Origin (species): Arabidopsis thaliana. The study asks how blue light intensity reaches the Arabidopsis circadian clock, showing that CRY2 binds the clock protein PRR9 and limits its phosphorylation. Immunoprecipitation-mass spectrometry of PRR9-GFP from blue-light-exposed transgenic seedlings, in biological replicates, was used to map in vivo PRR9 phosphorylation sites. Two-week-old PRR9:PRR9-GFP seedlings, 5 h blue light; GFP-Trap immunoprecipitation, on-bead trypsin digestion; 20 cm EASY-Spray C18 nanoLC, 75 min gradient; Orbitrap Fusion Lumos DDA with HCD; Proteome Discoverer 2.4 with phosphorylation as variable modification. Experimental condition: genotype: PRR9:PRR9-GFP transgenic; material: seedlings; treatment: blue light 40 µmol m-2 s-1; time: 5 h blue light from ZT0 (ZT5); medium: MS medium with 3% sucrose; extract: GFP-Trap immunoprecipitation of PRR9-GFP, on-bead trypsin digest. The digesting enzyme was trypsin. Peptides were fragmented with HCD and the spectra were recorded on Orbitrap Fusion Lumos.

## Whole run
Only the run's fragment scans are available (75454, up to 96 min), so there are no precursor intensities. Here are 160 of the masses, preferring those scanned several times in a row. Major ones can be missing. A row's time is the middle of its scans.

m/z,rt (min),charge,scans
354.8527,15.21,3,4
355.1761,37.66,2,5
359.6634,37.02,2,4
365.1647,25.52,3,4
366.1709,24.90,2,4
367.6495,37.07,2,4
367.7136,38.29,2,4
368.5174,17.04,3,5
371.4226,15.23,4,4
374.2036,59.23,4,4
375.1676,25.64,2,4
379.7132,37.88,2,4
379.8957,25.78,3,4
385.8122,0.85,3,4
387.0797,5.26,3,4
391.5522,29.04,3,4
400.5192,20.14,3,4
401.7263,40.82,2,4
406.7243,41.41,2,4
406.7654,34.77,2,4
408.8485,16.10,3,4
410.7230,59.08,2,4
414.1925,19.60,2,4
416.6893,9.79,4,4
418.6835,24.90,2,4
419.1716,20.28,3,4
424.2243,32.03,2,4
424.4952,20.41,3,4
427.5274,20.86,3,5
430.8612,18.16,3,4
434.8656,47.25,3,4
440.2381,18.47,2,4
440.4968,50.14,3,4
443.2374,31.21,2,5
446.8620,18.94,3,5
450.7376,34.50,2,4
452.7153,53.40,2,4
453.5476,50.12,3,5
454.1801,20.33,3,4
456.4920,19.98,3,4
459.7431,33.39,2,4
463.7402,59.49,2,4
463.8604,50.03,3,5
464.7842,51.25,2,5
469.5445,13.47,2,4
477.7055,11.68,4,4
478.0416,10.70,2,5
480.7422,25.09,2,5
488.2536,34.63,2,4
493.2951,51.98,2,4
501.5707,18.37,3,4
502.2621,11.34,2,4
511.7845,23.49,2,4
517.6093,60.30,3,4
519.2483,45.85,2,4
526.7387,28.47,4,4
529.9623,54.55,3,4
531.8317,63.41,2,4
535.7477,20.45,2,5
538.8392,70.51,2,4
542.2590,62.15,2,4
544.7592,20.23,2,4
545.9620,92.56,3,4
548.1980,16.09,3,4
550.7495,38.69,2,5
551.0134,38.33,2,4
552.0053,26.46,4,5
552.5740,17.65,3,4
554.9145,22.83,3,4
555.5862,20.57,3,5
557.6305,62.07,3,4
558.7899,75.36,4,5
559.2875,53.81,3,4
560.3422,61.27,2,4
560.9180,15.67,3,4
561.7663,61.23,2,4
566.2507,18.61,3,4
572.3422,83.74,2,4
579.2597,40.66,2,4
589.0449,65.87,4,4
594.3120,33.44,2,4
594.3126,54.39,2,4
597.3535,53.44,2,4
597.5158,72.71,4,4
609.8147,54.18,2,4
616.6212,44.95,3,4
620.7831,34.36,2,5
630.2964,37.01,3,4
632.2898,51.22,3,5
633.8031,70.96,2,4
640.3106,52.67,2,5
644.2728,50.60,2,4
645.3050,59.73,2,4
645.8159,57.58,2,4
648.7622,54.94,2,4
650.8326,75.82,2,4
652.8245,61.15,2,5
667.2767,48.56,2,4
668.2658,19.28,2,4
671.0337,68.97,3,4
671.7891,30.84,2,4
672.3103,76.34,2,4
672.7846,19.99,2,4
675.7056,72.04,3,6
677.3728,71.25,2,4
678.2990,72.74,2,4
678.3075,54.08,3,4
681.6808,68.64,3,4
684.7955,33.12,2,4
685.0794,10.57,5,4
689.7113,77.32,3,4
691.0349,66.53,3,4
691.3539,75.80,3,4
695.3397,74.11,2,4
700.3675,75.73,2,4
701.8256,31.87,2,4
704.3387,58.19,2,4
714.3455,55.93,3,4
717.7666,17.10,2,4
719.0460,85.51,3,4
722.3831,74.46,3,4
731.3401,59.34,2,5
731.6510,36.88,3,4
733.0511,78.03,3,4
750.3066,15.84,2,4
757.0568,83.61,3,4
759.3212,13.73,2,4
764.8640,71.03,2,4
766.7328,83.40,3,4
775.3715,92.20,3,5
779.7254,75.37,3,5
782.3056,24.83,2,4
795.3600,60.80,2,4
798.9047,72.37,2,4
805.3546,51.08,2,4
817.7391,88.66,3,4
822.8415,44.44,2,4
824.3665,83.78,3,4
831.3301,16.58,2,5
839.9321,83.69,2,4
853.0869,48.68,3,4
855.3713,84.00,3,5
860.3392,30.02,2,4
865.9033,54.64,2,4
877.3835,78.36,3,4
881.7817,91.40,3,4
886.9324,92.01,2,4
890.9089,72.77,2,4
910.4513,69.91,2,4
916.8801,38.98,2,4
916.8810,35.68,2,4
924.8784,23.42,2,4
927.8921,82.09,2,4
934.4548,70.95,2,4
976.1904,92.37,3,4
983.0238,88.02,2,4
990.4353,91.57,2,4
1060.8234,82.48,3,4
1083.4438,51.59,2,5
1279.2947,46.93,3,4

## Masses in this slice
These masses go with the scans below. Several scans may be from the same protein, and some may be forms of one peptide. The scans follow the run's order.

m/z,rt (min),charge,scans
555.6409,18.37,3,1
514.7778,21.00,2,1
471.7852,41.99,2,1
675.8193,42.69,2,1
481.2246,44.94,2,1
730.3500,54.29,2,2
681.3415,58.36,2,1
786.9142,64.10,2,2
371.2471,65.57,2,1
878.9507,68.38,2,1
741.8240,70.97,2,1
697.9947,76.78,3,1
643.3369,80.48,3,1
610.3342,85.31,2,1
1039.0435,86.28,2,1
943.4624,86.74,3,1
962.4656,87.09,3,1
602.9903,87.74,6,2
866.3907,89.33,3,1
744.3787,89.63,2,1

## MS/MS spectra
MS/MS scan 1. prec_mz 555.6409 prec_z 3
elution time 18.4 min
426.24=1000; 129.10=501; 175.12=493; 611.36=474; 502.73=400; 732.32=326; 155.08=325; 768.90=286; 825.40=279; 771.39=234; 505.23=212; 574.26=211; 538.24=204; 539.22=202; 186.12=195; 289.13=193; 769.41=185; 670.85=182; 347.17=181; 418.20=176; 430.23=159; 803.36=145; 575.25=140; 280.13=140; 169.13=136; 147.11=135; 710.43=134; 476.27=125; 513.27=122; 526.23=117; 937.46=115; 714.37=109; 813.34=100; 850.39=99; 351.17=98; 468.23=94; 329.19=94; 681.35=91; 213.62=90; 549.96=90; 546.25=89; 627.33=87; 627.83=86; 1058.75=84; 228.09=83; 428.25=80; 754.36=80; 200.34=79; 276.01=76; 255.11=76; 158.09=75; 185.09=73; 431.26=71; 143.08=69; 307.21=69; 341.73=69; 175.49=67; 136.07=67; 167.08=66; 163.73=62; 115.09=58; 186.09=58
Peptide candidates:
1. KPVSSSGAGPSVGKPPGR, probability 0.99
Ion assignments:
426.24=1000 = y4; 129.10=501 = ?; 175.12=493 = y1; 611.36=474 = y6; 502.73=400 = ?; 732.32=326 = ?; 155.08=325 = ?; 768.90=286 = y17(2+); 825.40=279 = ?; 771.39=234 = b9; 505.23=212 = ?; 574.26=211 = ?; 538.24=204 = ?; 539.22=202 = ?; 186.12=195 = ?; 289.13=193 = ?; 769.41=185 = ?; 670.85=182 = y15(2+); 347.17=181 = ?; 418.20=176 = ?; 430.23=159 = ?; 803.36=145 = ?; 575.25=140 = ?; 280.13=140 = ?; 169.13=136 = ?; 147.11=135 = ?; 710.43=134 = y7; 476.27=125 = y10(2+); 513.27=122 = ?; 526.23=117 = ?; 937.46=115 = b11-H2O; 714.37=109 = b8; 813.34=100 = ?; 850.39=99 = ?; 351.17=98 = ?; 468.23=94 = ?; 329.19=94 = y3; 681.35=91 = ?; 213.62=90 = y4(2+); 549.96=90 = parent-NH3(3+); 546.25=89 = ?; 627.33=87 = y14(2+); 627.83=86 = ?; 1058.75=84 = ?; 228.09=83 = ?; 428.25=80 = ?; 754.36=80 = b9-NH3; 200.34=79 = ?; 276.01=76 = ?; 255.11=76 = ?; 158.09=75 = y1-NH3; 185.09=73 = ?; 431.26=71 = ?; 143.08=69 = ?; 307.21=69 = b3-H2O; 341.73=69 = ?; 175.49=67 = ?; 136.07=67 = ?; 167.08=66 = ?; 163.73=62 = ?; 115.09=58 = ?; 186.09=58 = int. GAG

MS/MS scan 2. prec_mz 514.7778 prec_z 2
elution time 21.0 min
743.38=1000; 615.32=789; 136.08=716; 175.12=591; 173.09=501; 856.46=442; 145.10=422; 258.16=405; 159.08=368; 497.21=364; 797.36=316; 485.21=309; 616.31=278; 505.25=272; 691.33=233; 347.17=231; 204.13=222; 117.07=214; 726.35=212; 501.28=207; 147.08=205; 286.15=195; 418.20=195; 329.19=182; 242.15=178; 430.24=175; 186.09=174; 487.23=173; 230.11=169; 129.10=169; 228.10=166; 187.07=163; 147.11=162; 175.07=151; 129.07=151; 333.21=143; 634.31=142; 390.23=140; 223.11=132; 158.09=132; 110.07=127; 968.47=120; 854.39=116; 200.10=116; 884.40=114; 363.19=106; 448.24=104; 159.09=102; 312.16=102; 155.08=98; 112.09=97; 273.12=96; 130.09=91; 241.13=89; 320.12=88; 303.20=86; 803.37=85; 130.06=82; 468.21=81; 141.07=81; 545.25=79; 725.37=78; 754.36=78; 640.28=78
Peptide candidates:
1. TAIQNATGPR, probability 0.99
Ion assignments:
743.38=1000 = y7; 615.32=789 = y6; 136.08=716 = ?; 175.12=591 = y1; 173.09=501 = b2; 856.46=442 = y8; 145.10=422 = a2; 258.16=405 = ?; 159.08=368 = ?; 497.21=364 = ?; 797.36=316 = ?; 485.21=309 = ?; 616.31=278 = ?; 505.25=272 = ?; 691.33=233 = ?; 347.17=231 = ?; 204.13=222 = ?; 117.07=214 = ?; 726.35=212 = y7-NH3; 501.28=207 = y5; 147.08=205 = ?; 286.15=195 = ?; 418.20=195 = ?; 329.19=182 = y3; 242.15=178 = ?; 430.24=175 = y4; 186.09=174 = ?; 487.23=173 = ?; 230.11=169 = int. ATG; 129.10=169 = ?; 228.10=166 = ?; 187.07=163 = ?; 147.11=162 = ?; 175.07=151 = ?; 129.07=151 = ?; 333.21=143 = ?; 634.31=142 = ?; 390.23=140 = ?; 223.11=132 = ?; 158.09=132 = y1-NH3; 110.07=127 = ?; 968.47=120 = ?; 854.39=116 = ?; 200.10=116 = ?; 884.40=114 = ?; 363.19=106 = y7-H2O(2+); 448.24=104 = ?; 159.09=102 = ?; 312.16=102 = ?; 155.08=98 = b2-H2O; 112.09=97 = imm R-NH3; 273.12=96 = ?; 130.09=91 = ?; 241.13=89 = ?; 320.12=88 = ?; 303.20=86 = ?; 803.37=85 = ?; 130.06=82 = ?; 468.21=81 = ?; 141.07=81 = ?; 545.25=79 = ?; 725.37=78 = y7-H2O; 754.36=78 = ?; 640.28=78 = ?

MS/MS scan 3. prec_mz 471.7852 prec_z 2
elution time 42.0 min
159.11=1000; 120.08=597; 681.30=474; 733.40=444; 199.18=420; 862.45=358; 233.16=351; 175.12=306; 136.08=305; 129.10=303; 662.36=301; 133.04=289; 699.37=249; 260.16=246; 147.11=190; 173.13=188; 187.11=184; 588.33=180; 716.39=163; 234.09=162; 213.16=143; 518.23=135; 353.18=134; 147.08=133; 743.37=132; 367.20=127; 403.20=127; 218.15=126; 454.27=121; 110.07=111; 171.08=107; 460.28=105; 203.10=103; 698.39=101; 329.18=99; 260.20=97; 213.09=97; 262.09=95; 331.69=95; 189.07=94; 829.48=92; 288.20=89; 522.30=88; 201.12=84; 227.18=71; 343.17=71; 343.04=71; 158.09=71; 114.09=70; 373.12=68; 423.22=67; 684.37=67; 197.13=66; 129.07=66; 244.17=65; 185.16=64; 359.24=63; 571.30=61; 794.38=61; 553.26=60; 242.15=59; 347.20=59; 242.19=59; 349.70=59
Peptide candidates:
1. LLQQIEAK, probability 0.99
Ion assignments:
159.11=1000 = ?; 120.08=597 = ?; 681.30=474 = ?; 733.40=444 = ?; 199.18=420 = a2; 862.45=358 = ?; 233.16=351 = ?; 175.12=306 = ?; 136.08=305 = ?; 129.10=303 = y1-H2O; 662.36=301 = ?; 133.04=289 = ?; 699.37=249 = y6-NH3; 260.16=246 = ?; 147.11=190 = y1; 173.13=188 = ?; 187.11=184 = ?; 588.33=180 = y5; 716.39=163 = y6; 234.09=162 = ?; 213.16=143 = ?; 518.23=135 = ?; 353.18=134 = ?; 147.08=133 = ?; 743.37=132 = ?; 367.20=127 = ?; 403.20=127 = ?; 218.15=126 = y2; 454.27=121 = ?; 110.07=111 = ?; 171.08=107 = ?; 460.28=105 = y4; 203.10=103 = ?; 698.39=101 = y6-H2O; 329.18=99 = y3-H2O; 260.20=97 = ?; 213.09=97 = ?; 262.09=95 = ?; 331.69=95 = ?; 189.07=94 = ?; 829.48=92 = y7; 288.20=89 = ?; 522.30=88 = ?; 201.12=84 = y2-NH3; 227.18=71 = b2; 343.17=71 = ?; 343.04=71 = ?; 158.09=71 = ?; 114.09=70 = ?; 373.12=68 = ?; 423.22=67 = ?; 684.37=67 = ?; 197.13=66 = ?; 129.07=66 = ?; 244.17=65 = ?; 185.16=64 = ?; 359.24=63 = ?; 571.30=61 = y5-NH3; 794.38=61 = ?; 553.26=60 = ?; 242.15=59 = ?; 347.20=59 = y3; 242.19=59 = ?; 349.70=59 = y6-H2O(2+)

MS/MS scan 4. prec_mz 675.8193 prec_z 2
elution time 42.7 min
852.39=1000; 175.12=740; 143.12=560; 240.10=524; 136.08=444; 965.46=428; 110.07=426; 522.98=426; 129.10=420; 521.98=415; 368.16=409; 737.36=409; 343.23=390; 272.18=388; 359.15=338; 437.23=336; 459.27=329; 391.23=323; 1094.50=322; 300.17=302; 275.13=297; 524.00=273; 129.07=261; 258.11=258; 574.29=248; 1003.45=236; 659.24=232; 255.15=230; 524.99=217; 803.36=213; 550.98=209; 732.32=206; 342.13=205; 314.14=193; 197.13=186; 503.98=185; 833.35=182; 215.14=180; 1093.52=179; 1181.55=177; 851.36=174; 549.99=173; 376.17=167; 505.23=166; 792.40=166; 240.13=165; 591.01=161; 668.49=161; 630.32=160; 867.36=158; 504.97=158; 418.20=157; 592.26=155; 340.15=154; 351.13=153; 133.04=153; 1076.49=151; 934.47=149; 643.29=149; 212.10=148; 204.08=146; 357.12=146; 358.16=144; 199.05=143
Peptide candidates:
1. EQQIDYDNAVR, probability 0.99
Ion assignments:
852.39=1000 = y7; 175.12=740 = y1; 143.12=560 = ?; 240.10=524 = b2-H2O; 136.08=444 = imm Y; 965.46=428 = y8; 110.07=426 = ?; 522.98=426 = ?; 129.10=420 = ?; 521.98=415 = ?; 368.16=409 = b3-H2O; 737.36=409 = y6; 343.23=390 = ?; 272.18=388 = ?; 359.15=338 = ?; 437.23=336 = ?; 459.27=329 = y4; 391.23=323 = ?; 1094.50=322 = ?; 300.17=302 = ?; 275.13=297 = ?; 524.00=273 = ?; 129.07=261 = ?; 258.11=258 = b2; 574.29=248 = y5; 1003.45=236 = ?; 659.24=232 = ?; 255.15=230 = ?; 524.99=217 = ?; 803.36=213 = ?; 550.98=209 = ?; 732.32=206 = ?; 342.13=205 = ?; 314.14=193 = ?; 197.13=186 = ?; 503.98=185 = ?; 833.35=182 = ?; 215.14=180 = ?; 1093.52=179 = y9; 1181.55=177 = ?; 851.36=174 = ?; 549.99=173 = ?; 376.17=167 = ?; 505.23=166 = ?; 792.40=166 = ?; 240.13=165 = ?; 591.01=161 = ?; 668.49=161 = ?; 630.32=160 = ?; 867.36=158 = ?; 504.97=158 = ?; 418.20=157 = ?; 592.26=155 = ?; 340.15=154 = ?; 351.13=153 = ?; 133.04=153 = ?; 1076.49=151 = y9-NH3; 934.47=149 = ?; 643.29=149 = ?; 212.10=148 = ?; 204.08=146 = ?; 357.12=146 = ?; 358.16=144 = ?; 199.05=143 = ?

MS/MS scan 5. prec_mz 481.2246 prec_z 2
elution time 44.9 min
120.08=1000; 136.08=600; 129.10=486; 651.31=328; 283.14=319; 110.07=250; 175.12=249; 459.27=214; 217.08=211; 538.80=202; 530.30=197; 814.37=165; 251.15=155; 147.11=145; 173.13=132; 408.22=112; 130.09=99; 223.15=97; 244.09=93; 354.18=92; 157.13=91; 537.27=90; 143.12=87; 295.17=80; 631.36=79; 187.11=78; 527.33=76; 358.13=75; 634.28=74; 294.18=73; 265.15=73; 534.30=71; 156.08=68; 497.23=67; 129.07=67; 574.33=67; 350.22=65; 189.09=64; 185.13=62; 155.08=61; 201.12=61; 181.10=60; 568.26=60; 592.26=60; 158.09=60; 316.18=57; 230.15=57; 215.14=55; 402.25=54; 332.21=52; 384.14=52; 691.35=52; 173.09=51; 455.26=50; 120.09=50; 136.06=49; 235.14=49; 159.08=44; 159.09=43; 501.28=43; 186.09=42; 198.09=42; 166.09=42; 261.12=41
Peptide candidates:
1. FYNENFK, probability 0.99
Ion assignments:
120.08=1000 = imm F; 136.08=600 = imm Y; 129.10=486 = y1-H2O; 651.31=328 = y5; 283.14=319 = a2; 110.07=250 = ?; 175.12=249 = ?; 459.27=214 = ?; 217.08=211 = ?; 538.80=202 = ?; 530.30=197 = ?; 814.37=165 = y6; 251.15=155 = ?; 147.11=145 = y1; 173.13=132 = ?; 408.22=112 = y3; 130.09=99 = y1-NH3; 223.15=97 = ?; 244.09=93 = ?; 354.18=92 = ?; 157.13=91 = ?; 537.27=90 = y4; 143.12=87 = ?; 295.17=80 = ?; 631.36=79 = ?; 187.11=78 = ?; 527.33=76 = ?; 358.13=75 = int. NEN; 634.28=74 = y5-NH3; 294.18=73 = y2; 265.15=73 = ?; 534.30=71 = ?; 156.08=68 = ?; 497.23=67 = ?; 129.07=67 = ?; 574.33=67 = ?; 350.22=65 = ?; 189.09=64 = ?; 185.13=62 = ?; 155.08=61 = ?; 201.12=61 = ?; 181.10=60 = ?; 568.26=60 = ?; 592.26=60 = ?; 158.09=60 = ?; 316.18=57 = ?; 230.15=57 = ?; 215.14=55 = ?; 402.25=54 = ?; 332.21=52 = ?; 384.14=52 = ?; 691.35=52 = ?; 173.09=51 = ?; 455.26=50 = ?; 120.09=50 = ?; 136.06=49 = ?; 235.14=49 = ?; 159.08=44 = ?; 159.09=43 = ?; 501.28=43 = ?; 186.09=42 = ?; 198.09=42 = ?; 166.09=42 = ?; 261.12=41 = ?

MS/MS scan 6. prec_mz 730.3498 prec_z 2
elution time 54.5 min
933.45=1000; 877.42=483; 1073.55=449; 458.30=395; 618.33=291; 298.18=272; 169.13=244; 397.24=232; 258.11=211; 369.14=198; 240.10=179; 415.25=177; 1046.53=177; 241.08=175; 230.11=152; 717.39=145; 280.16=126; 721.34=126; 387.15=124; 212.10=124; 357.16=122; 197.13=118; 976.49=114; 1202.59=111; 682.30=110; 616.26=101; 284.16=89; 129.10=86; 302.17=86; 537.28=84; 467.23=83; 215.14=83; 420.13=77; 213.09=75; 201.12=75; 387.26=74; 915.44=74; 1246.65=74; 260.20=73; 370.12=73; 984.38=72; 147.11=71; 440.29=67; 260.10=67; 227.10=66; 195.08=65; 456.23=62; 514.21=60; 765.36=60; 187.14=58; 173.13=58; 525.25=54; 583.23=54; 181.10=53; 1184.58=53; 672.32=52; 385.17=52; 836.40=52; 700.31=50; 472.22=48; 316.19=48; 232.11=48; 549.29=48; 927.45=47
Peptide candidates:
1. QEEPVC[Carbamidomethyl]VC[Carbamidomethyl]PTLK, probability 0.99
Ion assignments:
933.45=1000 = ?; 877.42=483 = y7; 1073.55=449 = y9; 458.30=395 = y4; 618.33=291 = y5; 298.18=272 = ?; 169.13=244 = int. PV-CO; 397.24=232 = ?; 258.11=211 = b2; 369.14=198 = b3-H2O; 240.10=179 = b2-H2O; 415.25=177 = ?; 1046.53=177 = ?; 241.08=175 = b2-NH3; 230.11=152 = a2; 717.39=145 = y6; 280.16=126 = ?; 721.34=126 = parent-H2O(2+); 387.15=124 = b3; 212.10=124 = ?; 357.16=122 = int. PVC[Carbamidomethyl]; 197.13=118 = int. PV; 976.49=114 = y8; 1202.59=111 = y10; 682.30=110 = ?; 616.26=101 = int. PVC[Carbamidomethyl]VC[Carbamidomethyl]; 284.16=89 = ?; 129.10=86 = y1-H2O; 302.17=86 = ?; 537.28=84 = y9(2+); 467.23=83 = ?; 215.14=83 = ?; 420.13=77 = int. C[Carbamidomethyl]VC[Carbamidomethyl]; 213.09=75 = ?; 201.12=75 = ?; 387.26=74 = ?; 915.44=74 = ?; 1246.65=74 = ?; 260.20=73 = y2; 370.12=73 = b3-NH3; 984.38=72 = b8-H2O; 147.11=71 = y1; 440.29=67 = y4-H2O; 260.10=67 = int. VC[Carbamidomethyl]; 227.10=66 = int. EP; 195.08=65 = ?; 456.23=62 = int. PVC[Carbamidomethyl]V; 514.21=60 = ?; 765.36=60 = ?; 187.14=58 = ?; 173.13=58 = ?; 525.25=54 = ?; 583.23=54 = ?; 181.10=53 = ?; 1184.58=53 = y10-H2O; 672.32=52 = ?; 385.17=52 = ?; 836.40=52 = ?; 700.31=50 = ?; 472.22=48 = int. C[Carbamidomethyl]PTL; 316.19=48 = ?; 232.11=48 = int. VC[Carbamidomethyl]-CO; 549.29=48 = ?; 927.45=47 = ?
Probable co-eluting peptide: ITTVIPATDESVSK, 2+, precursor 730.90. Ions: b2 215.14, b3 316.19, b4 415.25, y5 549.29, y7 765.36, y8 836.40, y9 933.45, y10 1046.53, y12 1246.65

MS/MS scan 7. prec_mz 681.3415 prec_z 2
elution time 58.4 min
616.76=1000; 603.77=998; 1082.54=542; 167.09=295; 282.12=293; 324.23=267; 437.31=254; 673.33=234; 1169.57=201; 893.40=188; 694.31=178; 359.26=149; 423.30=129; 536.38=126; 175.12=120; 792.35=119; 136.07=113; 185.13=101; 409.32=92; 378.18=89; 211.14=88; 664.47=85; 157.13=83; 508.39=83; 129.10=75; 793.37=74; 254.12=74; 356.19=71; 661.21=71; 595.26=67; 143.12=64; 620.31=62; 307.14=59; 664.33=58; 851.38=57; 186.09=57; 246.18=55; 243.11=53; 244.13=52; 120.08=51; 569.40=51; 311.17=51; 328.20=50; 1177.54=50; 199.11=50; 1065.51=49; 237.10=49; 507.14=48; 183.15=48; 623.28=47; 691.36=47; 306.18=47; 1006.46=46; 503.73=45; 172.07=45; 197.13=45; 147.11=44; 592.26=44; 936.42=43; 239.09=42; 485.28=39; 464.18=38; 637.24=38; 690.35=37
Peptide candidates:
1. IAGNITGDLEAC[Carbamidomethyl]K, probability 0.90
Ion assignments:
616.76=1000 = ?; 603.77=998 = ?; 1082.54=542 = ?; 167.09=295 = ?; 282.12=293 = ?; 324.23=267 = ?; 437.31=254 = ?; 673.33=234 = ?; 1169.57=201 = ?; 893.40=188 = y8; 694.31=178 = ?; 359.26=149 = ?; 423.30=129 = ?; 536.38=126 = ?; 175.12=120 = ?; 792.35=119 = y7; 136.07=113 = ?; 185.13=101 = b2; 409.32=92 = ?; 378.18=89 = y3; 211.14=88 = ?; 664.47=85 = ?; 157.13=83 = a2; 508.39=83 = ?; 129.10=75 = y1-H2O; 793.37=74 = ?; 254.12=74 = ?; 356.19=71 = b4; 661.21=71 = ?; 595.26=67 = ?; 143.12=64 = ?; 620.31=62 = y5; 307.14=59 = y2; 664.33=58 = ?; 851.38=57 = ?; 186.09=57 = ?; 246.18=55 = ?; 243.11=53 = ?; 244.13=52 = ?; 120.08=51 = ?; 569.40=51 = ?; 311.17=51 = ?; 328.20=50 = a4; 1177.54=50 = y11; 199.11=50 = ?; 1065.51=49 = ?; 237.10=49 = ?; 507.14=48 = ?; 183.15=48 = ?; 623.28=47 = ?; 691.36=47 = ?; 306.18=47 = ?; 1006.46=46 = ?; 503.73=45 = ?; 172.07=45 = ?; 197.13=45 = ?; 147.11=44 = y1; 592.26=44 = ?; 936.42=43 = ?; 239.09=42 = ?; 485.28=39 = ?; 464.18=38 = ?; 637.24=38 = ?; 690.35=37 = ?

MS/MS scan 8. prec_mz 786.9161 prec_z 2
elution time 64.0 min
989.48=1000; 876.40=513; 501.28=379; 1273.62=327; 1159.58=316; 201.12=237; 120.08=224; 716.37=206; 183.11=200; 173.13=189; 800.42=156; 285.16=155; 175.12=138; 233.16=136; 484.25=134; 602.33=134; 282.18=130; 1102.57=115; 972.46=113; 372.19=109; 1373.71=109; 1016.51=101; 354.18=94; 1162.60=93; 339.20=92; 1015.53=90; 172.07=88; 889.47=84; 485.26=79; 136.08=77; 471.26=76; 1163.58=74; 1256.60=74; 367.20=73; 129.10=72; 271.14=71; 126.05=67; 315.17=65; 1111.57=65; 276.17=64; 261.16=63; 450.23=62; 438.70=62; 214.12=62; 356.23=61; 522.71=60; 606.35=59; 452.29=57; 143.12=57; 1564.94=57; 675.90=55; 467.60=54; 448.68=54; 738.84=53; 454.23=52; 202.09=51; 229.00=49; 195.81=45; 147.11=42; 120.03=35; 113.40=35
Peptide candidates:
1. VTVNGILC[Carbamidomethyl]NTPQTR, probability 0.90
Ion assignments:
989.48=1000 = y8; 876.40=513 = y7; 501.28=379 = y4; 1273.62=327 = y11; 1159.58=316 = y10; 201.12=237 = b2; 120.08=224 = ?; 716.37=206 = y6; 183.11=200 = b2-H2O; 173.13=189 = a2; 800.42=156 = ?; 285.16=155 = int. NGI; 175.12=138 = y1; 233.16=136 = ?; 484.25=134 = y4-NH3; 602.33=134 = y5; 282.18=130 = b3-H2O; 1102.57=115 = y9; 972.46=113 = y8-NH3; 372.19=109 = int. TVNG; 1373.71=109 = ?; 1016.51=101 = ?; 354.18=94 = ?; 1162.60=93 = ?; 339.20=92 = ?; 1015.53=90 = ?; 172.07=88 = int. NG; 889.47=84 = ?; 485.26=79 = ?; 136.08=77 = ?; 471.26=76 = b5; 1163.58=74 = ?; 1256.60=74 = y11-NH3; 367.20=73 = ?; 129.10=72 = ?; 271.14=71 = int. VNG; 126.05=67 = ?; 315.17=65 = int. TVN; 1111.57=65 = ?; 276.17=64 = y2; 261.16=63 = ?; 450.23=62 = ?; 438.70=62 = y7(2+); 214.12=62 = int. VN; 356.23=61 = ?; 522.71=60 = ?; 606.35=59 = ?; 452.29=57 = ?; 143.12=57 = ?; 1564.94=57 = ?; 675.90=55 = ?; 467.60=54 = ?; 448.68=54 = ?; 738.84=53 = ?; 454.23=52 = b5-NH3; 202.09=51 = ?; 229.00=49 = ?; 195.81=45 = ?; 147.11=42 = ?; 120.03=35 = ?; 113.40=35 = ?

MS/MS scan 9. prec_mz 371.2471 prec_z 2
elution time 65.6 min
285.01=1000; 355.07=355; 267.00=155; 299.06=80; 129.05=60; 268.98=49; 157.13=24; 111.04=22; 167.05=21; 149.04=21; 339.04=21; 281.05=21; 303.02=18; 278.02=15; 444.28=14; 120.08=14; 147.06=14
Peptide candidates:
1. ALLPSLK, probability 0.60
2. something unlisted, probability 0.40
Ion assignments:
285.01=1000 = ?; 355.07=355 = ?; 267.00=155 = ?; 299.06=80 = ?; 129.05=60 = ?; 268.98=49 = ?; 157.13=24 = a2; 111.04=22 = ?; 167.05=21 = ?; 149.04=21 = ?; 339.04=21 = ?; 281.05=21 = ?; 303.02=18 = ?; 278.02=15 = ?; 444.28=14 = y4; 120.08=14 = ?; 147.06=14 = ?

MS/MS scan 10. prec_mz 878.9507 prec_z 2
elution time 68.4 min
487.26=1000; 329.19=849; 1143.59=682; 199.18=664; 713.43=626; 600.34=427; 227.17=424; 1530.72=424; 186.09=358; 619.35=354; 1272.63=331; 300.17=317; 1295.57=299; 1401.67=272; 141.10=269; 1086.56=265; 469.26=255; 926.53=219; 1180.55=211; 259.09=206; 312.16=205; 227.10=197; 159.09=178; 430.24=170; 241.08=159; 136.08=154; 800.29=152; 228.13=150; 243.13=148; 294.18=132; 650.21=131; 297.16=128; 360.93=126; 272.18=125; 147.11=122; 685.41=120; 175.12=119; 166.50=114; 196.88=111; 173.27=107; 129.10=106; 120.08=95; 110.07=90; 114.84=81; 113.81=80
Peptide candidates:
1. IIEEEGC[Carbamidomethyl]NVLIGTPGR, probability 0.99
Ion assignments:
487.26=1000 = y5; 329.19=849 = y3; 1143.59=682 = y11; 199.18=664 = a2; 713.43=626 = y7; 600.34=427 = y6; 227.17=424 = b2; 1530.72=424 = y14; 186.09=358 = ?; 619.35=354 = ?; 1272.63=331 = y12; 300.17=317 = ?; 1295.57=299 = ?; 1401.67=272 = y13; 141.10=269 = ?; 1086.56=265 = y10; 469.26=255 = y5-H2O; 926.53=219 = y9; 1180.55=211 = ?; 259.09=206 = int. EE; 312.16=205 = y3-NH3; 227.10=197 = ?; 159.09=178 = ?; 430.24=170 = y4; 241.08=159 = int. EE-H2O; 136.08=154 = ?; 800.29=152 = ?; 228.13=150 = ?; 243.13=148 = int. IE; 294.18=132 = ?; 650.21=131 = ?; 297.16=128 = ?; 360.93=126 = ?; 272.18=125 = ?; 147.11=122 = ?; 685.41=120 = ?; 175.12=119 = y1; 166.50=114 = ?; 196.88=111 = ?; 173.27=107 = ?; 129.10=106 = ?; 120.08=95 = ?; 110.07=90 = ?; 114.84=81 = ?; 113.81=80 = ?

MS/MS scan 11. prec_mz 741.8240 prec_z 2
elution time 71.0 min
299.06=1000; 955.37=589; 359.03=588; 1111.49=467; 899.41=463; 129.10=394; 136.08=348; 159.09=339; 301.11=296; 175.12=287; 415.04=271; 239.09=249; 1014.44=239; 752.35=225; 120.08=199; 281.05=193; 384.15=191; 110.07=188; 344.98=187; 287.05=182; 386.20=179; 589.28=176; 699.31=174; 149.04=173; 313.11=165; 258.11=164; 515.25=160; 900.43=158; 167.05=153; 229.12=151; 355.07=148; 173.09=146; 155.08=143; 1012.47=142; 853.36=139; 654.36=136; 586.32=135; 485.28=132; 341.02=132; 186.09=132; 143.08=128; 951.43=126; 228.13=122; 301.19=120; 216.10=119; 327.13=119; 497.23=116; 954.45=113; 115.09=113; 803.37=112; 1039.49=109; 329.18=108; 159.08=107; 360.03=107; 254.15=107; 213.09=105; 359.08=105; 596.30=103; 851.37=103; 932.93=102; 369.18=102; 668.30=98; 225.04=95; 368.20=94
Peptide candidates:
1. AADNPDFYNWNR, probability 0.99
Ion assignments:
299.06=1000 = ?; 955.37=589 = ?; 359.03=588 = ?; 1111.49=467 = y8; 899.41=463 = y6; 129.10=394 = ?; 136.08=348 = imm Y; 159.09=339 = imm W; 301.11=296 = int. ADN; 175.12=287 = y1; 415.04=271 = ?; 239.09=249 = ?; 1014.44=239 = y7; 752.35=225 = y5; 120.08=199 = imm F; 281.05=193 = ?; 384.15=191 = ?; 110.07=188 = ?; 344.98=187 = ?; 287.05=182 = ?; 386.20=179 = ?; 589.28=176 = y4; 699.31=174 = ?; 149.04=173 = ?; 313.11=165 = ?; 258.11=164 = b3; 515.25=160 = ?; 900.43=158 = ?; 167.05=153 = ?; 229.12=151 = ?; 355.07=148 = ?; 173.09=146 = ?; 155.08=143 = ?; 1012.47=142 = ?; 853.36=139 = ?; 654.36=136 = ?; 586.32=135 = ?; 485.28=132 = ?; 341.02=132 = ?; 186.09=132 = ?; 143.08=128 = b2; 951.43=126 = ?; 228.13=122 = ?; 301.19=120 = ?; 216.10=119 = ?; 327.13=119 = int. DNP; 497.23=116 = ?; 954.45=113 = ?; 115.09=113 = a2; 803.37=112 = ?; 1039.49=109 = ?; 329.18=108 = ?; 159.08=107 = ?; 360.03=107 = ?; 254.15=107 = ?; 213.09=105 = ?; 359.08=105 = ?; 596.30=103 = ?; 851.37=103 = ?; 932.93=102 = ?; 369.18=102 = ?; 668.30=98 = ?; 225.04=95 = ?; 368.20=94 = ?

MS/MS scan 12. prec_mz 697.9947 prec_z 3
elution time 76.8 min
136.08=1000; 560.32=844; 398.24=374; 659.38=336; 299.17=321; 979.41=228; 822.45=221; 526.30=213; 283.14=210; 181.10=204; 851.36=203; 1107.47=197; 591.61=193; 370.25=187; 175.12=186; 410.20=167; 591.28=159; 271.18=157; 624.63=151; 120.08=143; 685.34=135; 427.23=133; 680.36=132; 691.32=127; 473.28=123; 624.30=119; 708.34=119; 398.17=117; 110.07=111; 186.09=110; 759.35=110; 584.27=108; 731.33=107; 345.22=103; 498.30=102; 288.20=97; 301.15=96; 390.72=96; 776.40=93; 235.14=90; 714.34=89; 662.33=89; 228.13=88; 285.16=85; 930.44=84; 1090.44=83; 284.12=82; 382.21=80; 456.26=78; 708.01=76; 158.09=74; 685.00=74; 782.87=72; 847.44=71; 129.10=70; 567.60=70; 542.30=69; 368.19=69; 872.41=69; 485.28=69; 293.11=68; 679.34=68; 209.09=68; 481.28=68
Peptide candidates:
1. GPQQGYQLLQQC[Carbamidomethyl]C[Carbamidomethyl]NELR, probability 0.99
Ion assignments:
136.08=1000 = imm Y; 560.32=844 = ?; 398.24=374 = ?; 659.38=336 = ?; 299.17=321 = ?; 979.41=228 = y7; 822.45=221 = ?; 526.30=213 = ?; 283.14=210 = b3; 181.10=204 = ?; 851.36=203 = y6; 1107.47=197 = y8; 591.61=193 = ?; 370.25=187 = ?; 175.12=186 = y1; 410.20=167 = ?; 591.28=159 = ?; 271.18=157 = y2-NH3; 624.63=151 = ?; 120.08=143 = ?; 685.34=135 = ?; 427.23=133 = ?; 680.36=132 = ?; 691.32=127 = y5; 473.28=123 = ?; 624.30=119 = ?; 708.34=119 = ?; 398.17=117 = ?; 110.07=111 = ?; 186.09=110 = ?; 759.35=110 = b7; 584.27=108 = ?; 731.33=107 = ?; 345.22=103 = ?; 498.30=102 = ?; 288.20=97 = y2; 301.15=96 = ?; 390.72=96 = ?; 776.40=93 = ?; 235.14=90 = ?; 714.34=89 = ?; 662.33=89 = ?; 228.13=88 = ?; 285.16=85 = ?; 930.44=84 = ?; 1090.44=83 = y8-NH3; 284.12=82 = ?; 382.21=80 = ?; 456.26=78 = ?; 708.01=76 = ?; 158.09=74 = y1-NH3; 685.00=74 = ?; 782.87=72 = ?; 847.44=71 = ?; 129.10=70 = ?; 567.60=70 = ?; 542.30=69 = ?; 368.19=69 = ?; 872.41=69 = b8; 485.28=69 = ?; 293.11=68 = ?; 679.34=68 = ?; 209.09=68 = ?; 481.28=68 = ?

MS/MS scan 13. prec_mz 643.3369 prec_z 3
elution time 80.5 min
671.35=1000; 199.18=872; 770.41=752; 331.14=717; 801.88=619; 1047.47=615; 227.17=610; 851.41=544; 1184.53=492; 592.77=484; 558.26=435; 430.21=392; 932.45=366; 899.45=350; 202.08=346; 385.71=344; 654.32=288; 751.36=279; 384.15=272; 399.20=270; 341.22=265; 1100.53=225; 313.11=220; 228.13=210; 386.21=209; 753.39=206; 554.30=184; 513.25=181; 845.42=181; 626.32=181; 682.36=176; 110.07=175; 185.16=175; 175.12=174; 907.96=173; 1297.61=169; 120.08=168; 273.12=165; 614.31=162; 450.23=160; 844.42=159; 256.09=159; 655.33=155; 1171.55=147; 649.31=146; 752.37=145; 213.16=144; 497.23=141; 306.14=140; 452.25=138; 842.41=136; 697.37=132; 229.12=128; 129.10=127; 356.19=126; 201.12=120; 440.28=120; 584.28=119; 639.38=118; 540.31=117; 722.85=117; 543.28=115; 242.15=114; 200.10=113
Peptide candidates:
1. ILVTGFLHDSYQHLER, probability 0.99
Ion assignments:
671.35=1000 = ?; 199.18=872 = a2; 770.41=752 = ?; 331.14=717 = ?; 801.88=619 = y13(2+); 1047.47=615 = y8; 227.17=610 = b2; 851.41=544 = y14(2+); 1184.53=492 = y9; 592.77=484 = y9(2+); 558.26=435 = ?; 430.21=392 = ?; 932.45=366 = y7; 899.45=350 = ?; 202.08=346 = ?; 385.71=344 = ?; 654.32=288 = ?; 751.36=279 = y12(2+); 384.15=272 = ?; 399.20=270 = ?; 341.22=265 = ?; 1100.53=225 = ?; 313.11=220 = ?; 228.13=210 = ?; 386.21=209 = ?; 753.39=206 = ?; 554.30=184 = y4; 513.25=181 = ?; 845.42=181 = y6; 626.32=181 = ?; 682.36=176 = y5; 110.07=175 = imm H; 185.16=175 = int. LV-CO; 175.12=174 = y1; 907.96=173 = y15(2+); 1297.61=169 = y10; 120.08=168 = imm F; 273.12=165 = ?; 614.31=162 = ?; 450.23=160 = ?; 844.42=159 = ?; 256.09=159 = ?; 655.33=155 = ?; 1171.55=147 = ?; 649.31=146 = y10(2+); 752.37=145 = ?; 213.16=144 = int. LV; 497.23=141 = ?; 306.14=140 = int. TGF; 452.25=138 = ?; 842.41=136 = y14-H2O(2+); 697.37=132 = ?; 229.12=128 = ?; 129.10=127 = ?; 356.19=126 = ?; 201.12=120 = int. VT; 440.28=120 = ?; 584.28=119 = ?; 639.38=118 = ?; 540.31=117 = ?; 722.85=117 = y11(2+); 543.28=115 = ?; 242.15=114 = ?; 200.10=113 = ?

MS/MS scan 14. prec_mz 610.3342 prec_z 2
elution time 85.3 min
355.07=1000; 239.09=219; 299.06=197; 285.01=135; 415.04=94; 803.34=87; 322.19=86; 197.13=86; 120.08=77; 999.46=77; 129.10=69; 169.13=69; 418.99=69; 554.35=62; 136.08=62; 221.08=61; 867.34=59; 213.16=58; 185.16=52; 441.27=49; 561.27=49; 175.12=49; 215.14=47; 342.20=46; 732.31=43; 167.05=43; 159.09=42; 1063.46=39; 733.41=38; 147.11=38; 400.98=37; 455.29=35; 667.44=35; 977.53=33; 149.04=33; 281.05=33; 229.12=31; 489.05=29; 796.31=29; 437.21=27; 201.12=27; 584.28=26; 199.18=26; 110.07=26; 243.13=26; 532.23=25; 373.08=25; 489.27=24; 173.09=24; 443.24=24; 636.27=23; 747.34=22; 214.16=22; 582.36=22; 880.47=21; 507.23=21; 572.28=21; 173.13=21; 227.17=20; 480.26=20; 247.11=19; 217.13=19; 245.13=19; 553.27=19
Peptide candidates:
1. EIPFTGILSDK, probability 0.50
2. something unlisted, probability 0.50
Ion assignments:
355.07=1000 = ?; 239.09=219 = ?; 299.06=197 = ?; 285.01=135 = ?; 415.04=94 = ?; 803.34=87 = ?; 322.19=86 = ?; 197.13=86 = ?; 120.08=77 = imm F; 999.46=77 = ?; 129.10=69 = y1-H2O; 169.13=69 = ?; 418.99=69 = ?; 554.35=62 = ?; 136.08=62 = ?; 221.08=61 = ?; 867.34=59 = ?; 213.16=58 = ?; 185.16=52 = ?; 441.27=49 = ?; 561.27=49 = ?; 175.12=49 = ?; 215.14=47 = a2; 342.20=46 = ?; 732.31=43 = ?; 167.05=43 = ?; 159.09=42 = ?; 1063.46=39 = ?; 733.41=38 = y7; 147.11=38 = y1; 400.98=37 = ?; 455.29=35 = ?; 667.44=35 = ?; 977.53=33 = y9; 149.04=33 = ?; 281.05=33 = ?; 229.12=31 = ?; 489.05=29 = ?; 796.31=29 = ?; 437.21=27 = ?; 201.12=27 = ?; 584.28=26 = ?; 199.18=26 = ?; 110.07=26 = ?; 243.13=26 = b2; 532.23=25 = ?; 373.08=25 = ?; 489.27=24 = y9(2+); 173.09=24 = ?; 443.24=24 = ?; 636.27=23 = ?; 747.34=22 = ?; 214.16=22 = ?; 582.36=22 = ?; 880.47=21 = y8; 507.23=21 = ?; 572.28=21 = ?; 173.13=21 = ?; 227.17=20 = ?; 480.26=20 = y9-H2O(2+); 247.11=19 = ?; 217.13=19 = ?; 245.13=19 = ?; 553.27=19 = ?

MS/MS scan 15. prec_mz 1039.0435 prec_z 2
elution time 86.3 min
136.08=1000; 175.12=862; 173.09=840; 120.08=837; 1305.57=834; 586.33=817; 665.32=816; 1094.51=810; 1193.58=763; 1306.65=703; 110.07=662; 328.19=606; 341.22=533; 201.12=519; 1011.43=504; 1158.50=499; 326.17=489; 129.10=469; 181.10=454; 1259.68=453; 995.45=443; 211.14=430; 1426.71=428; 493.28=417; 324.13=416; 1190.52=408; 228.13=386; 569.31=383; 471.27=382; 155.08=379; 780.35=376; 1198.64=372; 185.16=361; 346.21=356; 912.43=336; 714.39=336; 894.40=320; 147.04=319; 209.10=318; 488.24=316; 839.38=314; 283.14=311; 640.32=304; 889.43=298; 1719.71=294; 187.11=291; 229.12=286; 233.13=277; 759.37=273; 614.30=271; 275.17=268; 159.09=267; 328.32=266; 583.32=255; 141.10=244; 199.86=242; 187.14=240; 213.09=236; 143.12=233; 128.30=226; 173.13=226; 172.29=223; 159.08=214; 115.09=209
Peptide candidates:
1. LDVATTGLIVVTNDGDFAQK, probability 0.99
Ion assignments:
136.08=1000 = ?; 175.12=862 = ?; 173.09=840 = ?; 120.08=837 = imm F; 1305.57=834 = ?; 586.33=817 = ?; 665.32=816 = y6; 1094.51=810 = y10; 1193.58=763 = y11; 1306.65=703 = y12; 110.07=662 = ?; 328.19=606 = b3; 341.22=533 = ?; 201.12=519 = a2; 1011.43=504 = ?; 1158.50=499 = ?; 326.17=489 = ?; 129.10=469 = y1-H2O; 181.10=454 = ?; 1259.68=453 = ?; 995.45=443 = y9; 211.14=430 = ?; 1426.71=428 = ?; 493.28=417 = y4; 324.13=416 = ?; 1190.52=408 = ?; 228.13=386 = ?; 569.31=383 = ?; 471.27=382 = ?; 155.08=379 = ?; 780.35=376 = y7; 1198.64=372 = ?; 185.16=361 = ?; 346.21=356 = y3; 912.43=336 = ?; 714.39=336 = ?; 894.40=320 = y8; 147.04=319 = ?; 209.10=318 = ?; 488.24=316 = ?; 839.38=314 = ?; 283.14=311 = ?; 640.32=304 = b7-H2O; 889.43=298 = ?; 1719.71=294 = ?; 187.11=291 = ?; 229.12=286 = b2; 233.13=277 = ?; 759.37=273 = ?; 614.30=271 = ?; 275.17=268 = y2; 159.09=267 = ?; 328.32=266 = ?; 583.32=255 = ?; 141.10=244 = ?; 199.86=242 = ?; 187.14=240 = ?; 213.09=236 = ?; 143.12=233 = ?; 128.30=226 = ?; 173.13=226 = ?; 172.29=223 = ?; 159.08=214 = ?; 115.09=209 = ?

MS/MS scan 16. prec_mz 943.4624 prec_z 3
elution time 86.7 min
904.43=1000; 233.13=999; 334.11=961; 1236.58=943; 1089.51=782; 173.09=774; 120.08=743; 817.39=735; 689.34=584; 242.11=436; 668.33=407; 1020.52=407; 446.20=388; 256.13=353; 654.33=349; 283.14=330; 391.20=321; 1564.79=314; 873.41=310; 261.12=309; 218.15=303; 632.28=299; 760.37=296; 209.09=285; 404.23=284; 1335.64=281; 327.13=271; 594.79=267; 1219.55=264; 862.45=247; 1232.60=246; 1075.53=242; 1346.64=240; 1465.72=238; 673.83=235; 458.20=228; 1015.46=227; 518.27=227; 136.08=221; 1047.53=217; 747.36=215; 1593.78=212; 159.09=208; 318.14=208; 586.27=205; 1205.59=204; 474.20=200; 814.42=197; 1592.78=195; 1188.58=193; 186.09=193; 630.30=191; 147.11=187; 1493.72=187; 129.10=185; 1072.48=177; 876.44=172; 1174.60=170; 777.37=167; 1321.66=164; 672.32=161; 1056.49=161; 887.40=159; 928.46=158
Peptide candidates:
1. TGPYGQIFRPDNFVFGQSGAGNNWAK, probability 0.90
Ion assignments:
904.43=1000 = y9; 233.13=999 = int. PY-CO; 334.11=961 = ?; 1236.58=943 = y12; 1089.51=782 = y11; 173.09=774 = ?; 120.08=743 = imm F; 817.39=735 = y8; 689.34=584 = y6; 242.11=436 = ?; 668.33=407 = y13(2+); 1020.52=407 = b9; 446.20=388 = int. PYGQ; 256.13=353 = b3; 654.33=349 = ?; 283.14=330 = ?; 391.20=321 = ?; 1564.79=314 = a14; 873.41=310 = ?; 261.12=309 = int. PY; 218.15=303 = y2; 632.28=299 = ?; 760.37=296 = y7; 209.09=285 = ?; 404.23=284 = y3; 1335.64=281 = y13; 327.13=271 = int. PDN; 594.79=267 = ?; 1219.55=264 = y12-NH3; 862.45=247 = ?; 1232.60=246 = b11; 1075.53=242 = ?; 1346.64=240 = b12; 1465.72=238 = a13; 673.83=235 = b12(2+); 458.20=228 = b5-H2O; 1015.46=227 = y10-NH3; 518.27=227 = y4; 136.08=221 = imm Y; 1047.53=217 = ?; 747.36=215 = b13(2+); 1593.78=212 = b14+i; 159.09=208 = imm W; 318.14=208 = int. GPY; 586.27=205 = b6-H2O; 1205.59=204 = y22(2+); 474.20=200 = int. PDNF; 814.42=197 = ?; 1592.78=195 = b14; 1188.58=193 = ?; 186.09=193 = int. GQ; 630.30=191 = ?; 147.11=187 = y1; 1493.72=187 = b13; 129.10=185 = y1-H2O; 1072.48=177 = y11-NH3; 876.44=172 = ?; 1174.60=170 = ?; 777.37=167 = ?; 1321.66=164 = ?; 672.32=161 = ?; 1056.49=161 = y19(2+); 887.40=159 = y9-NH3; 928.46=158 = ?

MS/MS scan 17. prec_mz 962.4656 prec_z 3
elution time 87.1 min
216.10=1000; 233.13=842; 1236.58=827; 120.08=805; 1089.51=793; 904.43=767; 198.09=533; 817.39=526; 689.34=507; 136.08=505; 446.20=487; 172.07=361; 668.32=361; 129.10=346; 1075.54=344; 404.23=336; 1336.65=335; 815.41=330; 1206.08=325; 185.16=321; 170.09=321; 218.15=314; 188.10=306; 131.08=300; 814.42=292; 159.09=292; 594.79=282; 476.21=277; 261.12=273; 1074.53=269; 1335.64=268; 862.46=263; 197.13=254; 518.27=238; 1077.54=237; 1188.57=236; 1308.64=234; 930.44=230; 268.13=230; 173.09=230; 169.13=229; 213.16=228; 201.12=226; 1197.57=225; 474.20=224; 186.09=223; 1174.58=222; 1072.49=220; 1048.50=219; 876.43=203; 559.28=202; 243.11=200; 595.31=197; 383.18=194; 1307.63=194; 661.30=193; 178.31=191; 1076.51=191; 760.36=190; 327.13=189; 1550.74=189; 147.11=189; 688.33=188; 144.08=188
Compared with scan 16, the neutral mass is about 57.01 Da heavier. Shared peaks include scan 16's y6, y7, y8, y9, y11, y12, y13 and y13(2+). Moved by the same mass: scan 16's b9 to 1077.54, b13 to 1550.74.
Peptide candidates:
1. [Carbamidomethyl]-TGPYGQIFRPDNFVFGQSGAGNNWAK, probability 0.75
2. something unlisted, probability 0.25
Ion assignments:
216.10=1000 = b2; 233.13=842 = int. PY-CO; 1236.58=827 = y12; 120.08=805 = imm F; 1089.51=793 = y11; 904.43=767 = y9; 198.09=533 = b2-H2O; 817.39=526 = y8; 689.34=507 = y6; 136.08=505 = imm Y; 446.20=487 = int. PYGQ; 172.07=361 = int. GN; 668.32=361 = y13(2+); 129.10=346 = y1-H2O; 1075.54=344 = ?; 404.23=336 = y3; 1336.65=335 = y13+i; 815.41=330 = ?; 1206.08=325 = ?; 185.16=321 = ?; 170.09=321 = ?; 218.15=314 = y2; 188.10=306 = a2; 131.08=300 = a1; 814.42=292 = ?; 159.09=292 = imm W; 594.79=282 = ?; 476.21=277 = b4; 261.12=273 = int. PY; 1074.53=269 = ?; 1335.64=268 = y13; 862.46=263 = ?; 197.13=254 = ?; 518.27=238 = y4; 1077.54=237 = b9; 1188.57=236 = ?; 1308.64=234 = ?; 930.44=230 = ?; 268.13=230 = ?; 173.09=230 = ?; 169.13=229 = ?; 213.16=228 = ?; 201.12=226 = y2-NH3; 1197.57=225 = ?; 474.20=224 = int. PDNF; 186.09=223 = int. GQ; 1174.58=222 = ?; 1072.49=220 = y11-NH3; 1048.50=219 = ?; 876.43=203 = ?; 559.28=202 = int. PYGQI; 243.11=200 = int. AGN; 595.31=197 = ?; 383.18=194 = ?; 1307.63=194 = ?; 661.30=193 = ?; 178.31=191 = ?; 1076.51=191 = ?; 760.36=190 = y7; 327.13=189 = int. PDN; 1550.74=189 = b13; 147.11=189 = y1; 688.33=188 = ?; 144.08=188 = int. GN-CO

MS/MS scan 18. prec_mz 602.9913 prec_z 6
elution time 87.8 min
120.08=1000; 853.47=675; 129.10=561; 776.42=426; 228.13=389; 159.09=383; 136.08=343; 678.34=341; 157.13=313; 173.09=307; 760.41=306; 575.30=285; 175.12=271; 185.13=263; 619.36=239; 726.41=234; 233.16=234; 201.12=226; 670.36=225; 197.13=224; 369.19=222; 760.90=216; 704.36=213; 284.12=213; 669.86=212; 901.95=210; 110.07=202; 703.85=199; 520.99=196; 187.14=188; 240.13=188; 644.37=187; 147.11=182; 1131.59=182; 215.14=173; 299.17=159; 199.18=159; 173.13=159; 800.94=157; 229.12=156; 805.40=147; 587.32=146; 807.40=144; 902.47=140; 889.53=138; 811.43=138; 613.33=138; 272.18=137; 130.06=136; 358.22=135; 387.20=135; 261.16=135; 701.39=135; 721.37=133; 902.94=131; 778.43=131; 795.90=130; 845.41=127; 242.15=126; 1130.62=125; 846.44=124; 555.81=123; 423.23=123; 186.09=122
Peptide candidates:
1. ITFPEKGNEHPGVIPADLVFIIDEKPHPVFTR, probability 0.90
Ion assignments:
120.08=1000 = imm F; 853.47=675 = y7; 129.10=561 = ?; 776.42=426 = ?; 228.13=389 = ?; 159.09=383 = ?; 136.08=343 = ?; 678.34=341 = ?; 157.13=313 = ?; 173.09=307 = ?; 760.41=306 = b14(2+); 575.30=285 = ?; 175.12=271 = y1; 185.13=263 = ?; 619.36=239 = y5; 726.41=234 = y12(2+); 233.16=234 = ?; 201.12=226 = ?; 670.36=225 = y11(2+)+i; 197.13=224 = b2-H2O; 369.19=222 = ?; 760.90=216 = ?; 704.36=213 = b13(2+)+i; 284.12=213 = int. PAD; 669.86=212 = y11(2+); 901.95=210 = b17(2+); 110.07=202 = imm H; 703.85=199 = b13(2+); 520.99=196 = ?; 187.14=188 = a2; 240.13=188 = ?; 644.37=187 = ?; 147.11=182 = ?; 1131.59=182 = ?; 215.14=173 = b2; 299.17=159 = ?; 199.18=159 = ?; 173.13=159 = ?; 800.94=157 = ?; 229.12=156 = ?; 805.40=147 = ?; 587.32=146 = ?; 807.40=144 = ?; 902.47=140 = ?; 889.53=138 = ?; 811.43=138 = ?; 613.33=138 = ?; 272.18=137 = ?; 130.06=136 = ?; 358.22=135 = ?; 387.20=135 = ?; 261.16=135 = ?; 701.39=135 = ?; 721.37=133 = ?; 902.94=131 = ?; 778.43=131 = ?; 795.90=130 = ?; 845.41=127 = ?; 242.15=126 = ?; 1130.62=125 = ?; 846.44=124 = ?; 555.81=123 = y9(2+); 423.23=123 = y3; 186.09=122 = ?

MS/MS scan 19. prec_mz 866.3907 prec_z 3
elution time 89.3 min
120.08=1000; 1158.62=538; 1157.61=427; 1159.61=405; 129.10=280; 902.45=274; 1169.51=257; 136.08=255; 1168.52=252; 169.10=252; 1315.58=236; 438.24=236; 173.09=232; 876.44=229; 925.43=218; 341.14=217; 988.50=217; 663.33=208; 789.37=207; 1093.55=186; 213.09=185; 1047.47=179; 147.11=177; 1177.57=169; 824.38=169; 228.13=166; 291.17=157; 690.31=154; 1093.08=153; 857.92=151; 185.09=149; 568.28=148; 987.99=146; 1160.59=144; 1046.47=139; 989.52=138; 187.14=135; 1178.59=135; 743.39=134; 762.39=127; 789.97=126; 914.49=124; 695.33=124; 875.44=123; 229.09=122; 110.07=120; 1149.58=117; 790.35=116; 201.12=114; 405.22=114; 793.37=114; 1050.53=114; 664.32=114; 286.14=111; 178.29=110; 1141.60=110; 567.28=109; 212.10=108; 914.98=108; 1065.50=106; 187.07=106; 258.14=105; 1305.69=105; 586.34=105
Peptide candidates:
1. ADVSDPDQINNLFDQTEQEFGSK, probability 0.99
Ion assignments:
120.08=1000 = imm F; 1158.62=538 = ?; 1157.61=427 = ?; 1159.61=405 = ?; 129.10=280 = y1-H2O; 902.45=274 = ?; 1169.51=257 = b11; 136.08=255 = ?; 1168.52=252 = y10; 169.10=252 = ?; 1315.58=236 = y11; 438.24=236 = y4; 173.09=232 = ?; 876.44=229 = ?; 925.43=218 = y8; 341.14=217 = int. PDQ; 988.50=217 = ?; 663.33=208 = ?; 789.37=207 = ?; 1093.55=186 = ?; 213.09=185 = ?; 1047.47=179 = ?; 147.11=177 = y1; 1177.57=169 = ?; 824.38=169 = y7; 228.13=166 = ?; 291.17=157 = y3; 690.31=154 = ?; 1093.08=153 = ?; 857.92=151 = ?; 185.09=149 = ?; 568.28=148 = int. PDQIN; 987.99=146 = ?; 1160.59=144 = ?; 1046.47=139 = y18-H2O(2+); 989.52=138 = ?; 187.14=135 = ?; 1178.59=135 = ?; 743.39=134 = ?; 762.39=127 = ?; 789.97=126 = ?; 914.49=124 = ?; 695.33=124 = ?; 875.44=123 = ?; 229.09=122 = ?; 110.07=120 = ?; 1149.58=117 = ?; 790.35=116 = ?; 201.12=114 = ?; 405.22=114 = ?; 793.37=114 = ?; 1050.53=114 = ?; 664.32=114 = ?; 286.14=111 = b3; 178.29=110 = ?; 1141.60=110 = ?; 567.28=109 = y5; 212.10=108 = ?; 914.98=108 = ?; 1065.50=106 = ?; 187.07=106 = b2; 258.14=105 = a3; 1305.69=105 = ?; 586.34=105 = ?
Probable co-eluting peptide: LYQMQQNGTLLFPAINVNDSVTK, 3+, precursor 865.44. Ions: b3 405.22, y6 663.33, y8 876.44, y9 989.52, y11 1157.61, b10 1177.57

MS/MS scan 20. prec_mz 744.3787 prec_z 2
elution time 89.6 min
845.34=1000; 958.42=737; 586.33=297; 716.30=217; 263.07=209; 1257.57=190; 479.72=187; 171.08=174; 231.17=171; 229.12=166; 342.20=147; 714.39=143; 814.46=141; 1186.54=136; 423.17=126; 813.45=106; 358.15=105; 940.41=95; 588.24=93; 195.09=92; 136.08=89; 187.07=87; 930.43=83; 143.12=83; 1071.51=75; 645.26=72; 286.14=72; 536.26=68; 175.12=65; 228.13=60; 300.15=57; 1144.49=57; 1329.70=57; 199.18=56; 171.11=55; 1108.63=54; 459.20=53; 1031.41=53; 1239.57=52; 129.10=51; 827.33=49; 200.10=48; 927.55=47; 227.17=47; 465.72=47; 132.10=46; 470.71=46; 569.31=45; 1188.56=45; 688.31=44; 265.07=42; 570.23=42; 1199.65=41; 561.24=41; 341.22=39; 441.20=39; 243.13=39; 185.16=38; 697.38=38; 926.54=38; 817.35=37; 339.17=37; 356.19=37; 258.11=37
Peptide candidates:
1. GHYTEGAELIDAVL, probability 0.90
Ion assignments:
845.34=1000 = b8; 958.42=737 = b9; 586.33=297 = ?; 716.30=217 = b7; 263.07=209 = ?; 1257.57=190 = b12; 479.72=187 = b9(2+); 171.08=174 = ?; 231.17=171 = y2; 229.12=166 = int. ID; 342.20=147 = int. LID; 714.39=143 = ?; 814.46=141 = ?; 1186.54=136 = b11; 423.17=126 = b8(2+); 813.45=106 = ?; 358.15=105 = b3; 940.41=95 = b9-H2O; 588.24=93 = b5; 195.09=92 = b2; 136.08=89 = imm Y; 187.07=87 = int. EG; 930.43=83 = a9; 143.12=83 = int. AV-CO; 1071.51=75 = b10; 645.26=72 = b6; 286.14=72 = int. DAV; 536.26=68 = b10(2+); 175.12=65 = ?; 228.13=60 = ?; 300.15=57 = int. IDA; 1144.49=57 = ?; 1329.70=57 = ?; 199.18=56 = int. LI-CO; 171.11=55 = int. AV; 1108.63=54 = ?; 459.20=53 = b4; 1031.41=53 = ?; 1239.57=52 = b12-H2O; 129.10=51 = ?; 827.33=49 = b8-H2O; 200.10=48 = ?; 927.55=47 = ?; 227.17=47 = int. LI; 465.72=47 = ?; 132.10=46 = y1; 470.71=46 = b9-H2O(2+); 569.31=45 = ?; 1188.56=45 = ?; 688.31=44 = a7; 265.07=42 = ?; 570.23=42 = b5-H2O; 1199.65=41 = ?; 561.24=41 = ?; 341.22=39 = ?; 441.20=39 = ?; 243.13=39 = int. EL; 185.16=38 = ?; 697.38=38 = ?; 926.54=38 = ?; 817.35=37 = a8; 339.17=37 = ?; 356.19=37 = ?; 258.11=37 = int. EGA

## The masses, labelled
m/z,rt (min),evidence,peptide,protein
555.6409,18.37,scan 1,KPVSSSGAGPSVGKPPGR,ZOP1
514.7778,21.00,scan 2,TAIQNATGPR,DRP3B (or a close relative)
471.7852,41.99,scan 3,LLQQIEAK,ZOP1
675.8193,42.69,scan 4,EQQIDYDNAVR,GWD2
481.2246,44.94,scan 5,FYNENFK,SVR1
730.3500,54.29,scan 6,QEEPVC[Carbamidomethyl]VC[Carbamidomethyl]PTLK,AT2S3
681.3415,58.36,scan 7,IAGNITGDLEAC[Carbamidomethyl]K,CAMTA6
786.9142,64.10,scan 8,VTVNGILC[Carbamidomethyl]NTPQTR,SVR1
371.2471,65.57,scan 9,ALLPSLK (uncertain),"DRP3B (or a close relative), if the peptide is right"
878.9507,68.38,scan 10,IIEEEGC[Carbamidomethyl]NVLIGTPGR,RH18
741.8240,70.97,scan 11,AADNPDFYNWNR,PAE2
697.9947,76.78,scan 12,GPQQGYQLLQQC[Carbamidomethyl]C[Carbamidomethyl]NELR,AT2S3
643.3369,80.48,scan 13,ILVTGFLHDSYQHLER,CAMTA6
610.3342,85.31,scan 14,EIPFTGILSDK (only a guess),"PAE2, if the peptide is right"
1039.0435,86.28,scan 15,LDVATTGLIVVTNDGDFAQK,SVR1
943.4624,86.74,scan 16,TGPYGQIFRPDNFVFGQSGAGNNWAK,TUBB6
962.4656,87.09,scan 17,[Carbamidomethyl]-TGPYGQIFRPDNFVFGQSGAGNNWAK (uncertain),"TUBB6, if the peptide is right"
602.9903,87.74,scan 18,ITFPEKGNEHPGVIPADLVFIIDEKPHPVFTR,hypothetical protein (A0A178V4Q1)
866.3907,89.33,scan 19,ADVSDPDQINNLFDQTEQEFGSK,a variant or close relative of hypothetical protein (A0A7G2EWV0)
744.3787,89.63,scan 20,GHYTEGAELIDAVL,TUBB6 (or a close relative)

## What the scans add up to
- Scans 1 and 3: 2 peptides of Zinc finger protein ZOP1 (ZOP1, Q7XA66). These scans cover residues 64-71 and 156-173 of its 242 residues.
- Scans 5, 8 and 15: 3 peptides of Putative ribosomal large subunit pseudouridine synthase SVR1, chloroplastic (SVR1, Q8L960). These scans cover residues 150-156, 186-199 and 273-292 of its 410 residues.
- Scans 6 and 12: 2 peptides of 2S seed storage protein 3 (AT2S3, P15459). These scans cover residues 84-112 of its 164 residues.
- Scans 7 and 13: 2 peptides of Calmodulin-binding transcription activator 6 (CAMTA6, Q9LSP8). These scans cover residues 305-320 and 598-610 of its 838 residues.
- Scans 16 and 20: 2 peptides of Tubulin beta-6 chain (TUBB6, P29514). These scans cover residues 78-117 of its 449 residues. 1 of the peptides could also come from a close relative. Scan 17 may belong here too.